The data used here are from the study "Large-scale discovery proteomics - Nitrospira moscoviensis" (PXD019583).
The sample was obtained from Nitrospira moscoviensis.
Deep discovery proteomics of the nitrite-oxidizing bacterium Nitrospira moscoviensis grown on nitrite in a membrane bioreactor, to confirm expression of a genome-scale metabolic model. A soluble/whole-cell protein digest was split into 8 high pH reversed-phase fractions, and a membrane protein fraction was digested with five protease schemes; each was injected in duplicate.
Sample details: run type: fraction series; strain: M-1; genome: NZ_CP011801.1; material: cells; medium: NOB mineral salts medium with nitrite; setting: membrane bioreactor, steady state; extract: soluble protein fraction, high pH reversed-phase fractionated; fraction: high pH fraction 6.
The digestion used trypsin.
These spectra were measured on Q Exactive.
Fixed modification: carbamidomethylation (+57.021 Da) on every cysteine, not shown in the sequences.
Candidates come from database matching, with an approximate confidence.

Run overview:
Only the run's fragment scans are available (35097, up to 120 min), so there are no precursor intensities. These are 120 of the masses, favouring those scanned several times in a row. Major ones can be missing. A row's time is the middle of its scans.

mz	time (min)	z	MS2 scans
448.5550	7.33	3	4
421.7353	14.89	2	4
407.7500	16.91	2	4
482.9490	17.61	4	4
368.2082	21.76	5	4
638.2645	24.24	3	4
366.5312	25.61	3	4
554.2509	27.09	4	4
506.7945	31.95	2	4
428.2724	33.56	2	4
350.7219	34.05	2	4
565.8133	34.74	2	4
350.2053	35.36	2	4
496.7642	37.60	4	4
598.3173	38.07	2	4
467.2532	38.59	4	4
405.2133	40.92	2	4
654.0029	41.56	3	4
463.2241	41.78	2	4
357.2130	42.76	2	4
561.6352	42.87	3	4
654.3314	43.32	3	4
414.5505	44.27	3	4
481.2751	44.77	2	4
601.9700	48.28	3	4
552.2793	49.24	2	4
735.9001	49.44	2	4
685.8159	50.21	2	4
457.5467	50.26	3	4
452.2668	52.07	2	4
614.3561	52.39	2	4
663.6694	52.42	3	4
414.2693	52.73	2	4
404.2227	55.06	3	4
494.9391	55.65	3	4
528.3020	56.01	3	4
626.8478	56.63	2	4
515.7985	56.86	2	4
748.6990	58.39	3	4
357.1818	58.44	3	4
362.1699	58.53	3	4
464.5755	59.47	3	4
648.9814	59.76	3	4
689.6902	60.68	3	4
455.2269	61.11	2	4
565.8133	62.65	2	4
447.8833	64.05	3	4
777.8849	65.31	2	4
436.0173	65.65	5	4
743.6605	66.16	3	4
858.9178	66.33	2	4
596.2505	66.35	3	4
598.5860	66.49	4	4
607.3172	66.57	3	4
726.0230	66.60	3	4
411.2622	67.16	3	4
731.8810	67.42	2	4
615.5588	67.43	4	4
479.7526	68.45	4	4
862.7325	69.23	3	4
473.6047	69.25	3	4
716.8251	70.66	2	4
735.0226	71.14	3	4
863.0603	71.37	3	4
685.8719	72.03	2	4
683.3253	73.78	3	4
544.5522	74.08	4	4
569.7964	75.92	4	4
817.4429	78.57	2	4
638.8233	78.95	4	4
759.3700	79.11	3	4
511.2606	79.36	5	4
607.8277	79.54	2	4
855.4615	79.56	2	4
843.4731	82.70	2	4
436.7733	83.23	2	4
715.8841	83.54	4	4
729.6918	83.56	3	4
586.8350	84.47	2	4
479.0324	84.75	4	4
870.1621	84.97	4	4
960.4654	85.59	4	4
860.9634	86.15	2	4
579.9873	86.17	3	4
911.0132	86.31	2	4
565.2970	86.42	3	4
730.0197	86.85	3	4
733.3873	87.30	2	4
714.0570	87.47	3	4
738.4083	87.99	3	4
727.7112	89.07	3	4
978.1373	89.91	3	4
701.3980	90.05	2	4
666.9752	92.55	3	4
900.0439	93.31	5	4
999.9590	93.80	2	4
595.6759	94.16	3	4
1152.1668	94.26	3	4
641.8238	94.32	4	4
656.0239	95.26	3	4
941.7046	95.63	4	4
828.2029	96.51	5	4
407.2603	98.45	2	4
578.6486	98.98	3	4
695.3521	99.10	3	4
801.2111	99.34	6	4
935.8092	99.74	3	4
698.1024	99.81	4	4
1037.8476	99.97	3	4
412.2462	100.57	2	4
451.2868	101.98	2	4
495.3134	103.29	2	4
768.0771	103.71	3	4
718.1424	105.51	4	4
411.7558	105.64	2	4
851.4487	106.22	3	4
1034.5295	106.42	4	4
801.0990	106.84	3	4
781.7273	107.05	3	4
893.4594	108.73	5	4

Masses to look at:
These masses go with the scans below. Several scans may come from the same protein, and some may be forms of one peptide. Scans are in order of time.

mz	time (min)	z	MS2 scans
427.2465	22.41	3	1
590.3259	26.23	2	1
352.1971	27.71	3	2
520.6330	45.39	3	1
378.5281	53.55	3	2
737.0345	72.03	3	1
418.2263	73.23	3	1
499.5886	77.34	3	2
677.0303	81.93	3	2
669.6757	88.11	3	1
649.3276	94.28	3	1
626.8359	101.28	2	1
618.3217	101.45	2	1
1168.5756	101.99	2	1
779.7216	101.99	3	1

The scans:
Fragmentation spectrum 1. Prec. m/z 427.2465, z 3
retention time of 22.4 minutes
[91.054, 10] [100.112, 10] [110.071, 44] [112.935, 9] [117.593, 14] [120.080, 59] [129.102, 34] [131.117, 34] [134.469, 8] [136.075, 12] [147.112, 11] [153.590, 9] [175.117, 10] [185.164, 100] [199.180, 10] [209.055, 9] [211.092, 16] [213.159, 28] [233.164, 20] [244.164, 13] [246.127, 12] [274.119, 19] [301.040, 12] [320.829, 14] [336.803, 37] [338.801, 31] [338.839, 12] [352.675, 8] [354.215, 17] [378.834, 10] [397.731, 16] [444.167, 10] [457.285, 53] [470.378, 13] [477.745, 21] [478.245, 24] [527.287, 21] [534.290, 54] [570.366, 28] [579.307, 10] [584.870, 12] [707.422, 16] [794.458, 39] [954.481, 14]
Labelled peaks:
y1+	147.112
y2+	244.164
y4+	457.285
y5+	570.366
y6+	707.422
y6++	354.215
y7+	794.458
y7++	397.731
y8+	954.481
y8++	477.745
y9++	534.290
b2+	213.159
y1-H2O+	129.102
a2+	185.164
int LC-CO	246.127
int LC	274.119
H immonium	110.071
y8++ iso1	478.245
Putative IDs:
#1 VILCSHLGRPK, probability 99%

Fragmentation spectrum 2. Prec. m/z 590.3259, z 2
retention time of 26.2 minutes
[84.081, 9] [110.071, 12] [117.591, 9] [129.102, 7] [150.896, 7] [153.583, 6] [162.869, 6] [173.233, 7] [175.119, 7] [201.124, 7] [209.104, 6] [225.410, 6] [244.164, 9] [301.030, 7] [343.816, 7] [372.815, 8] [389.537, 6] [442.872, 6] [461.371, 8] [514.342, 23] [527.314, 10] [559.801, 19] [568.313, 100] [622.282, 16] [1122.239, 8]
Labelled peaks:
y1+	175.119
b2+	209.104
K-NH3 immonium	84.081
H immonium	110.071
Putative IDs:
#1 AHKPHHSIPR, probability 25%
#2 something else, probability 75%

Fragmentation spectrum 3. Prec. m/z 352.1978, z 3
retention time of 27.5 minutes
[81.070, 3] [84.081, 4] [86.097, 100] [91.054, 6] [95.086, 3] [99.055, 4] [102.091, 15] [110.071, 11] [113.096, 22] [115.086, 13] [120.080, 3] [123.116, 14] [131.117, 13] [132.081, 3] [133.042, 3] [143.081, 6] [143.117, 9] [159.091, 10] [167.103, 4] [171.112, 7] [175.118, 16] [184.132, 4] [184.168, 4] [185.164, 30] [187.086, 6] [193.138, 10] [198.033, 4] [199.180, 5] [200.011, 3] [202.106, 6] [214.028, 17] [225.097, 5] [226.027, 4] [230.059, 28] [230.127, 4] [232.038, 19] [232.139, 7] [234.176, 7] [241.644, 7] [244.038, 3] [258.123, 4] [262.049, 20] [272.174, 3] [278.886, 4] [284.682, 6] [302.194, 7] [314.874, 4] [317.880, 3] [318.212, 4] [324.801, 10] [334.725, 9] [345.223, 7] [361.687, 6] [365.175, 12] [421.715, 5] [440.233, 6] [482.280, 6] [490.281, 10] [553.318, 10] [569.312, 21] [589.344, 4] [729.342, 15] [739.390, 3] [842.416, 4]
Compared with scan 1, the neutral mass is about 225.15 Da lighter. Shifted by that mass, divided by the ion's charge: scan 1's y4+ to 232.139 (y2+ here), y5+ to 345.223 (y3+ here), y6+ to 482.280 (y4+ here), y6++ to 241.644 (y4++ here), y7+ to 569.312 (y5+ here).
Labelled peaks:
y1+	175.118
y2+	232.139
y3+	345.223
y4+	482.280
y4++	241.644
y5+	569.312
y6+	729.342
y6++	365.175
y7++	421.715
a2+	185.164
L/I immonium	86.097
H immonium	110.071
C(cam) immonium	133.042
Putative IDs:
#1 VILCSHLGR, probability 99%

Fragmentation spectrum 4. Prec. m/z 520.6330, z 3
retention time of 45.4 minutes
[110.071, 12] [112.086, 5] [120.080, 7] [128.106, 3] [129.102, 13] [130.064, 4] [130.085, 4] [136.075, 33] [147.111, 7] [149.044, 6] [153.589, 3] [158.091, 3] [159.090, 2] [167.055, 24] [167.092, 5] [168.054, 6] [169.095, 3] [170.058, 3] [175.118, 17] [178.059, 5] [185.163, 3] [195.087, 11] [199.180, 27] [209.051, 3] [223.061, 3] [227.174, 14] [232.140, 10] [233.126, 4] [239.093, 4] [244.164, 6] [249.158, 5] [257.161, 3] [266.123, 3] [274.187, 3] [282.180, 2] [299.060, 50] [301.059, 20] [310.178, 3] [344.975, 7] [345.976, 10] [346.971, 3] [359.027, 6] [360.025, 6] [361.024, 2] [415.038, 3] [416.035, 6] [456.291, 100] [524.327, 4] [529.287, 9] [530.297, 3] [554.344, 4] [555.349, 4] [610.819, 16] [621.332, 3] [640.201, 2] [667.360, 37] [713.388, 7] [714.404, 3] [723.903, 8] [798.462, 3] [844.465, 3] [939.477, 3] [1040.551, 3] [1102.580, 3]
Labelled peaks:
y1+	175.118
y2+	232.140
y7+	713.388
y10++	529.287
y11++	610.819
y12++	667.360
y13++	723.903
b2+	227.174
y1-NH3+	158.091
y10-NH3+	1040.551
a2+	199.180
int PIA	282.180
R-NH3 immonium	112.086
Y immonium	136.075
Putative IDs:
#1 ILLYTSRPIAAEGR, probability 99%

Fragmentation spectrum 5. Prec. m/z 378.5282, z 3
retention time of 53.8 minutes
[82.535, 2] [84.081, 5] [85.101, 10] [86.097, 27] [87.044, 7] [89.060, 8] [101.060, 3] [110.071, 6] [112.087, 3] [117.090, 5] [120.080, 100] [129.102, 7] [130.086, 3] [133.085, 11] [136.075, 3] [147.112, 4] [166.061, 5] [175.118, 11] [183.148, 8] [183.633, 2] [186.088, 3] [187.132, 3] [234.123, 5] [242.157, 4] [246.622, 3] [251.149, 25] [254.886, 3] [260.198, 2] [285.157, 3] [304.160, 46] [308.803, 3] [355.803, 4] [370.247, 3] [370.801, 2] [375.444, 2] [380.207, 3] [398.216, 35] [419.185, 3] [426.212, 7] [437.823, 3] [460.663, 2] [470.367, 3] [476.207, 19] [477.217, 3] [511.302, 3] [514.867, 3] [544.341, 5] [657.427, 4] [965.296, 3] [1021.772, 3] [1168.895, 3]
Labelled peaks:
y1+	175.118
y2+	304.160
y3+	419.185
y4+	476.207
b2+	251.149
b3+	398.216
b4+	511.302
b3-H2O+	380.207
L/I immonium	86.097
H immonium	110.071
R-NH3 immonium	112.087
F immonium	120.080
Putative IDs:
#1 LHFLFGDER, probability 99%

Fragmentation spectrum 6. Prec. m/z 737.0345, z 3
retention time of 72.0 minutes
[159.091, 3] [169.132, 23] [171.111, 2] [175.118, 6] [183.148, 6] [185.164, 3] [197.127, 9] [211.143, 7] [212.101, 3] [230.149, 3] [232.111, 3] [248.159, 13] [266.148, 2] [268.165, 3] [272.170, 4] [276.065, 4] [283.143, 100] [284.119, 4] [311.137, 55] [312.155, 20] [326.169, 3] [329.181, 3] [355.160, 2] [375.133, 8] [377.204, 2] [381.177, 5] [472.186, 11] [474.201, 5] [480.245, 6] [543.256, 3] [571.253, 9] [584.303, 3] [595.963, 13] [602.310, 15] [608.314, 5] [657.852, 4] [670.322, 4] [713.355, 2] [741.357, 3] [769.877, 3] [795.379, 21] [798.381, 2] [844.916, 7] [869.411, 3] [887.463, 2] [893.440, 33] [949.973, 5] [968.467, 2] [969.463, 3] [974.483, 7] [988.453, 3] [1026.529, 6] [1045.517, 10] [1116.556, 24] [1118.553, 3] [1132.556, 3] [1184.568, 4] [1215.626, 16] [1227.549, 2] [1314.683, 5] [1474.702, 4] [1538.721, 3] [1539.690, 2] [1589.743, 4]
Labelled peaks:
y2+	248.159
y3+	377.204
y6+	602.310
y8+	887.463
y9+	974.483
y10+	1045.517
y11+	1116.556
y12+	1215.626
y12++	608.314
y13+	1314.683
y13++	657.852
y15+	1589.743
y15++	795.379
y16++	844.916
y17++	893.440
y17+++	595.963
y18++	949.973
b2+	311.137
y2-H2O+	230.149
y6-H2O+	584.303
a2+	283.143
int PV-CO	169.132
int VA	171.111
int LP-CO	183.148
int PV	197.127
int LP	211.143
int DC	276.065
int PVD	312.155
int VAAS	329.181
int EPGA	355.160
int VDC	375.133
int PVDC	472.186
int VDCV	474.201
int PVDCV	571.253
int PVDCVV	670.322
Putative IDs:
#1 FYLPVDCVVAASREPGAETK, probability 99%

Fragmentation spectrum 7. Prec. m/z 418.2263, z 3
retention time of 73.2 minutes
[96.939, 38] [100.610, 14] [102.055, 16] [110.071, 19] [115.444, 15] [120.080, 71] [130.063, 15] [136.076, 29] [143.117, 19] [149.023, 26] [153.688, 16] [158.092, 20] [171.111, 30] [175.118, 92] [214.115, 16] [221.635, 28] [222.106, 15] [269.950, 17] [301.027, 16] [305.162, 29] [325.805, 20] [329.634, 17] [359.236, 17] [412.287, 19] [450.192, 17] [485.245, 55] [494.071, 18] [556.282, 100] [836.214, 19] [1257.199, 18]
Labelled peaks:
y1+	175.118
y3+	485.245
y4+	556.282
b2+	214.115
y1-NH3+	158.092
y2-NH3+	305.162
int GI-CO	143.117
int GI	171.111
E immonium	102.055
F immonium	120.080
Y immonium	136.076
Putative IDs:
#1 VNGIEAIAYFR, probability 90%

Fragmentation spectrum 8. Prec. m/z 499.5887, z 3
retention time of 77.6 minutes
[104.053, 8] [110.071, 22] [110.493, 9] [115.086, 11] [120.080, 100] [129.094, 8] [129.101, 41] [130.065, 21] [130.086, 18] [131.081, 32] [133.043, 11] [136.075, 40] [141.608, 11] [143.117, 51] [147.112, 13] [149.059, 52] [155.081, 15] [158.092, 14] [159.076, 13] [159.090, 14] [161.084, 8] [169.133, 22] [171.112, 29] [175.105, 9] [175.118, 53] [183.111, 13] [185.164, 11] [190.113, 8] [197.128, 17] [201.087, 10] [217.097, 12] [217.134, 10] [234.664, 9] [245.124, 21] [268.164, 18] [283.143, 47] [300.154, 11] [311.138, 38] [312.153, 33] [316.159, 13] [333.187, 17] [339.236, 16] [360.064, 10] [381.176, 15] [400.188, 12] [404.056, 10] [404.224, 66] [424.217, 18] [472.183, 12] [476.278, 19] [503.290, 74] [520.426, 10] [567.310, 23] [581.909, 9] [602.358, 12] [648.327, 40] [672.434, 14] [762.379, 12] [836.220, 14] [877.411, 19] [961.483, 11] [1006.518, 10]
Relative to scan 6, this peptide measures about 712.34 Da lighter. Shared peaks include that scan's b2+. Shifted by that mass: that scan's y10+ to 333.187 (y3+ here), y11+ to 404.224 (y4+ here), y12+ to 503.290 (y5+ here), y13+ to 602.358 (y6+ here), y15+ to 877.411 (y8+ here).
Labelled peaks:
y1+	175.118
y3+	333.187
y4+	404.224
y5+	503.290
y6+	602.358
y7+	762.379
y8+	877.411
b2+	311.138
b3+	424.217
y1-NH3+	158.092
y2-NH3+	245.124
y3-NH3+	316.159
a2+	283.143
int AS-CO	131.081
int AS	159.076
int PV-CO	169.133
int PV	197.128
int PVD	312.153
int PVDC	472.183
F immonium	120.080
C(cam) immonium	133.043
Y immonium	136.075
Putative IDs:
#1 FYLPVDCVVAASR, probability 99%
Probable co-eluting peptide: AVPGLVEALGDSTLR/3 at m/z 499.95, with b2+ 171.112, b3+ 268.164, y4+ 476.278, y6+ 648.327, y9+ 961.483

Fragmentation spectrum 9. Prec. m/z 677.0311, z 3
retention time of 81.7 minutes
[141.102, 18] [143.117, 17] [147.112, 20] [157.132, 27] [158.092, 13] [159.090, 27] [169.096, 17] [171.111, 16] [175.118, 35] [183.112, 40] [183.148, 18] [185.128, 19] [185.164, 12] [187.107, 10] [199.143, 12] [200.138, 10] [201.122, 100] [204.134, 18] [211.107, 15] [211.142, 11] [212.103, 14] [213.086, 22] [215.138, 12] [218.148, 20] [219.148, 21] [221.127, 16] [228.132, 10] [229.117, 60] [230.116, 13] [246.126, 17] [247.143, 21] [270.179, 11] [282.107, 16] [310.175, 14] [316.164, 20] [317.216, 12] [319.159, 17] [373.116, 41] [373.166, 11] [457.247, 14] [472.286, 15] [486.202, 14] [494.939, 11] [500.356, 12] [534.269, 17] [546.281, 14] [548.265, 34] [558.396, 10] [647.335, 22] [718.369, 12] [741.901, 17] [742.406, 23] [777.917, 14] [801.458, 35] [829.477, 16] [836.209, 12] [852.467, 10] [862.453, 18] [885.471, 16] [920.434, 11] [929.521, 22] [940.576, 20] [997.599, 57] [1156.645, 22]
Labelled peaks:
y1+	147.112
y2+	218.148
y3+	317.216
y5+	558.396
y9+	940.576
y10+	997.599
y14++	741.901
b2+	229.117
y2-H2O+	200.138
b2-H2O+	211.107
b3-H2O+	310.175
b4-H2O+	457.247
a2+	201.122
int FAP	316.164
int PDC	373.116
int PDCI	486.202
y14++ iso1	742.406
Putative IDs:
#1 EVVFAPDCIGPAVDKLVAK via the M+1 peak, probability 90%

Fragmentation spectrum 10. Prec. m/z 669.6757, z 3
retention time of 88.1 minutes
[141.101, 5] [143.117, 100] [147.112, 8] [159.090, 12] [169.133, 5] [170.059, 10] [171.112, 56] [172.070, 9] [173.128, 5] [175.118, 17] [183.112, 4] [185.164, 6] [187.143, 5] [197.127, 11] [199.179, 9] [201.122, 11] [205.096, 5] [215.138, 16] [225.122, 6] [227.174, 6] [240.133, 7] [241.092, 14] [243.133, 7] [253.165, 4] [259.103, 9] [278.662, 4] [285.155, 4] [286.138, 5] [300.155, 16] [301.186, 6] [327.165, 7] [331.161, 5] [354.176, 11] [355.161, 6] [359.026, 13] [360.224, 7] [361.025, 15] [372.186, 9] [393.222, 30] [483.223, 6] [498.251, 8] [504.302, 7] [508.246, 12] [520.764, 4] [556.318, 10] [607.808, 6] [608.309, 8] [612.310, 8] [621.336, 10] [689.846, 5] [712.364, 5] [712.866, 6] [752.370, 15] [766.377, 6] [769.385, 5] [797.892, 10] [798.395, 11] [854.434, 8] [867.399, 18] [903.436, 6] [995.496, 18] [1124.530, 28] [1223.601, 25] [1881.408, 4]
Labelled peaks:
y1+	175.118
y3+	393.222
y4+	508.246
y5+	621.336
y6+	752.370
y7+	867.399
y8+	995.496
y8++	498.251
y9+	1124.530
y10+	1223.601
y10++	612.310
y12++	712.364
y13++	769.385
y14++	797.892
y15++	854.434
b2+	171.112
b3+	300.155
a2+	143.117
int GN	172.070
int SL-CO	173.128
int SL-H2O	183.112
int SL	201.122
int LE-CO	215.138
int LE-H2O	225.122
int GNS-H2O	241.092
int LE	243.133
int GNS	259.103
int IGN	285.155
int IGNS	372.186
y12++ iso1	712.866
y14++ iso1	798.395
Putative IDs:
#1 GLEIGNSLVEKDMLDFAR, probability 99%

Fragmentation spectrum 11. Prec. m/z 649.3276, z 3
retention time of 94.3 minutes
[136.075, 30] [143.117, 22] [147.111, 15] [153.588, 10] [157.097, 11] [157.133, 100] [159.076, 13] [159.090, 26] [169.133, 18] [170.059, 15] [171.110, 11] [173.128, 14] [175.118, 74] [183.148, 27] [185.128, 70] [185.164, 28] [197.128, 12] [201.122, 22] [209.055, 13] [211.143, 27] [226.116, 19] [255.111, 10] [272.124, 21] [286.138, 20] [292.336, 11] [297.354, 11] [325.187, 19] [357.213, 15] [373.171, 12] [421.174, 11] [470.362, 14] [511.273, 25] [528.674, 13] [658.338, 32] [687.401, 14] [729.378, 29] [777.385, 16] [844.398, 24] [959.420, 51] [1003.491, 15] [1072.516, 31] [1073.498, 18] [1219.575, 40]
Labelled peaks:
y1+	175.118
y5+	511.273
y6+	658.338
y7+	729.378
y8+	844.398
y9+	959.420
y10+	1072.516
y11+	1219.575
b2+	185.128
b4-H2O+	325.187
a2+	157.133
int LG-CO	143.117
int AS	159.076
int LG	171.110
int SL-CO	173.128
int SL	201.122
int GDV	272.124
int LGD	286.138
int SLGD	373.171
Putative IDs:
#1 ALASLGDVFIN(deam)DAFGAAHR, probability 99%

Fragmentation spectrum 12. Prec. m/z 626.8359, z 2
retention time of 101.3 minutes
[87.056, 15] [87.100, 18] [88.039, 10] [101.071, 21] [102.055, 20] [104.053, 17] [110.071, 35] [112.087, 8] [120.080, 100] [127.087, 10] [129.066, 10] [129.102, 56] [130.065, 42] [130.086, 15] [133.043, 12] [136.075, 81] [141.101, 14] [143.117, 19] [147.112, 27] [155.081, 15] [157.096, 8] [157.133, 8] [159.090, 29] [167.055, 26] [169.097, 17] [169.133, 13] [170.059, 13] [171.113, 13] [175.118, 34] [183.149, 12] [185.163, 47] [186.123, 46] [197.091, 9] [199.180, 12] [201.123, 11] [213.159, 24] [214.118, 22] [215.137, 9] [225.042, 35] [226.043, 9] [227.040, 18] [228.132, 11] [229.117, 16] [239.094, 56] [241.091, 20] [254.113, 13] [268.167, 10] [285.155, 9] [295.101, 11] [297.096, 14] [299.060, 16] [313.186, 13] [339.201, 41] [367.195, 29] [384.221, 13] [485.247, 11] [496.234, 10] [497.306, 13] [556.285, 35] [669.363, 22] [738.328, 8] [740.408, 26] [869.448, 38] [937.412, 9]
Same neutral mass as scan 7, at another charge, but 28 min later. The peaks in common include scan 7's b2+, y1+, y3+ and y4+.
Labelled peaks:
y1+	175.118
y3+	485.247
y4+	556.285
y5+	669.363
y6+	740.408
y7+	869.448
b2+	214.118
b4+	384.221
b2-NH3+	197.091
b3-NH3+	254.113
b4-NH3+	367.195
b5-NH3+	496.234
a2+	186.123
int NGI	285.155
N immonium	87.056
E immonium	102.055
R-NH3 immonium	112.087
F immonium	120.080
Y immonium	136.075
Putative IDs:
#1 VNGIEAIAYFR, probability 99%

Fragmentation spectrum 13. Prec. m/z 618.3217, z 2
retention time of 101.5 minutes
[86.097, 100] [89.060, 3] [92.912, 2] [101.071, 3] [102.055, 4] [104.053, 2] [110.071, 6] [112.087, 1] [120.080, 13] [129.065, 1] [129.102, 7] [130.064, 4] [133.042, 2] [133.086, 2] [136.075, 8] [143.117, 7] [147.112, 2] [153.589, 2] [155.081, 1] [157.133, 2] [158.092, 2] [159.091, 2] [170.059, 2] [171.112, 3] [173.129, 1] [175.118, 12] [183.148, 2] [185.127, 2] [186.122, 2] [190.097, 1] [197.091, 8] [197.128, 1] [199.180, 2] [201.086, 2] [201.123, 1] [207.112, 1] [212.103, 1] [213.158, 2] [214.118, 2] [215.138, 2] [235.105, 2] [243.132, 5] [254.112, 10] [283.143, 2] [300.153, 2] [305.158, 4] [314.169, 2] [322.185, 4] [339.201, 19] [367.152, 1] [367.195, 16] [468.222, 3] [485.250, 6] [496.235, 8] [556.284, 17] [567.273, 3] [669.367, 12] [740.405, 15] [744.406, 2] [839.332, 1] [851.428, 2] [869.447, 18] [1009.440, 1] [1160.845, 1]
Compared with scan 7, the neutral mass is about 17.03 Da lighter. The peaks in common include scan 7's y1+, y3+ and y4+. Shifted by that mass: that scan's b2+ to 197.091.
Labelled peaks:
y1+	175.118
y2+	322.185
y3+	485.250
y4+	556.284
y5+	669.367
y6+	740.405
y7+	869.447
b2+	197.091
b3+	254.112
b4+	367.195
b5+	496.235
b6+	567.273
y1-NH3+	158.092
y2-NH3+	305.158
y3-NH3+	468.222
y7-H2O+	851.428
a4+	339.201
int GI-CO	143.117
int AI-CO	157.133
int GI	171.112
int AI	185.127
int EA	201.086
int AY-CO	207.112
int IE-CO	215.138
int AY	235.105
int IE	243.132
int GIE	300.153
int IEA	314.169
L/I immonium	86.097
E immonium	102.055
R-NH3 immonium	112.087
F immonium	120.080
Y immonium	136.075
Putative IDs:
#1 VN(-nh3)GIEAIAYFR, probability 70%
#2 something else, probability 30%

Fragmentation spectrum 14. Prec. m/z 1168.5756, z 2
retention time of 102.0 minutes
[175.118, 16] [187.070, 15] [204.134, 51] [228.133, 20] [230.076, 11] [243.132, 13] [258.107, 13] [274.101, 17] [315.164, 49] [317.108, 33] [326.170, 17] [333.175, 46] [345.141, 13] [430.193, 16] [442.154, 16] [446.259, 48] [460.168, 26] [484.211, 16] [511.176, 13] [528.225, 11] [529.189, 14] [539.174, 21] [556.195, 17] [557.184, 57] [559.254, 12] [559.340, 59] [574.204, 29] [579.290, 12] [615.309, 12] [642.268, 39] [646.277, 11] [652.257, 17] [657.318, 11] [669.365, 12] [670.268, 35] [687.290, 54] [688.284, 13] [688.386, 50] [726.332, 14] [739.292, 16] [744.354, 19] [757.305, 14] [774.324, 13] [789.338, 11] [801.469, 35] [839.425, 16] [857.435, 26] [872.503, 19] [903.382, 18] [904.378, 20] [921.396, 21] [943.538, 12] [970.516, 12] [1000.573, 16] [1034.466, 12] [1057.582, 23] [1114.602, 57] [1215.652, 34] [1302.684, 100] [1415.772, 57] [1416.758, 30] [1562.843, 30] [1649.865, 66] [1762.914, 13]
Labelled peaks:
y2+	204.134
y3+	333.175
y4+	446.259
y5+	559.340
y6+	688.386
y7+	801.469
y8+	872.503
y9+	943.538
y10+	1000.573
y11+	1057.582
y12+	1114.602
y13+	1215.652
y14+	1302.684
y15+	1415.772
y16+	1562.843
y17+	1649.865
b3+	258.107
b4+	345.141
b5+	460.168
b6+	574.204
b7+	687.290
b8+	774.324
b9+	921.396
b10+	1034.466
y3-H2O+	315.164
b5-H2O+	442.154
b6-H2O+	556.195
b6-NH3+	557.184
b7-NH3+	670.268
b8-NH3+	757.305
b9-H2O+	903.382
int GE	187.070
int NI	228.133
int DN	230.076
int LE	243.132
int GES	274.101
int SDN	317.108
int SDNI	430.193
b9-H2O+ iso1	904.378
Putative IDs:
#1 AGESDNISFISTGGGAALELLEGK, probability 99%

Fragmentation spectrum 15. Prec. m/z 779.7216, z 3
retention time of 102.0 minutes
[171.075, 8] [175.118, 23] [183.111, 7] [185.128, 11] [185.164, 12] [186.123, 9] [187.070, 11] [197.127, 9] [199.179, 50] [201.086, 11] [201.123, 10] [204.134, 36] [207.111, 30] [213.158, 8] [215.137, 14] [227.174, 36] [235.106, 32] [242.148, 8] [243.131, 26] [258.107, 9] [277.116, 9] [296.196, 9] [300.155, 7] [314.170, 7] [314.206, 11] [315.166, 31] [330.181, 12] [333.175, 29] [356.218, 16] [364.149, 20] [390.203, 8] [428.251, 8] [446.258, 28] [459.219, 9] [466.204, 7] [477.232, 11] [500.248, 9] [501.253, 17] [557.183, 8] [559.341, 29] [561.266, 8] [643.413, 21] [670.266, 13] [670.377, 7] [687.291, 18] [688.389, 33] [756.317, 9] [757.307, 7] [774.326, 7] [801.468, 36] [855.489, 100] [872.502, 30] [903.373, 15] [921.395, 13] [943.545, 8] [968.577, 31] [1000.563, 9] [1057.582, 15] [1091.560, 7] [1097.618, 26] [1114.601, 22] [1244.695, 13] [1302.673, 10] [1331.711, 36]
Labelled peaks:
y2+	204.134
y3+	333.175
y4+	446.258
y5+	559.341
y6+	688.389
y7+	801.468
y8+	872.502
y9+	943.545
y10+	1000.563
y11+	1057.582
y12+	1114.601
y14+	1302.673
b3+	258.107
b7+	687.291
b8+	774.326
b9+	921.395
y2-H2O+	186.123
y3-H2O+	315.166
y4-H2O+	428.251
y6-H2O+	670.377
y8-NH3+	855.489
b6-NH3+	557.183
b7-NH3+	670.266
b8-H2O+	756.317
b8-NH3+	757.307
b9-H2O+	903.373
int IS-H2O	183.111
int AL	185.128
int GE	187.070
int LL-CO	199.179
int IS	201.123
int SF-CO	207.111
int LE-CO	215.137
int LL	227.174
int SF	235.106
int LE	243.131
int LEG	300.155
int ALE	314.170
int LEL	356.218
Putative IDs:
#1 AGESDNISFISTGGGAALELLEGK via the M+1 peak, probability 99%

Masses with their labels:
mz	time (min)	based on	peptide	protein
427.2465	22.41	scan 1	VILCSHLGRPK	pgk
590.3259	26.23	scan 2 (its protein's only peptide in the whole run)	AHKPHHSIPR (only a guess)	Uncharacterized protein (A0A0K2GF06), if the peptide is right (rests on one peptide)
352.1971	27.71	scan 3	VILCSHLGR	pgk
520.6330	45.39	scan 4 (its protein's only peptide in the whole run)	ILLYTSRPIAAEGR	rsmG (rests on one peptide)
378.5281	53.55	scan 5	LHFLFGDER	pgl
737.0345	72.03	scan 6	FYLPVDCVVAASREPGAETK	pgk
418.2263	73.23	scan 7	VNGIEAIAYFR	Putative Response regulator, CheY-like (A0A0K2GHP0)
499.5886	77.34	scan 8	FYLPVDCVVAASR	pgk
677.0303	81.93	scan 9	EVVFAPDCIGPAVDKLVAK via the M+1 peak	pgk
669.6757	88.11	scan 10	GLEIGNSLVEKDMLDFAR	pgk
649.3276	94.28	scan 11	ALASLGDVFIN(deam)DAFGAAHR	pgk
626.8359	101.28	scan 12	VNGIEAIAYFR	Putative Response regulator, CheY-like (A0A0K2GHP0)
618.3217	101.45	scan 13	VN(-nh3)GIEAIAYFR (uncertain)	Putative Response regulator, CheY-like (A0A0K2GHP0), if the peptide is right
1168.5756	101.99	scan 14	AGESDNISFISTGGGAALELLEGK	pgk
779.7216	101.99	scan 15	AGESDNISFISTGGGAALELLEGK via the M+1 peak	pgk

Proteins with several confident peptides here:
- Scans 1, 3, 6, 8, 9, 10, 11, 14 and 15: 8 peptides of Phosphoglycerate kinase (pgk, A0A0K2G913). These scans cover residues 57-67, 90-108, 136-154, 234-251, 264-283 and 363-386 of its 399 residues.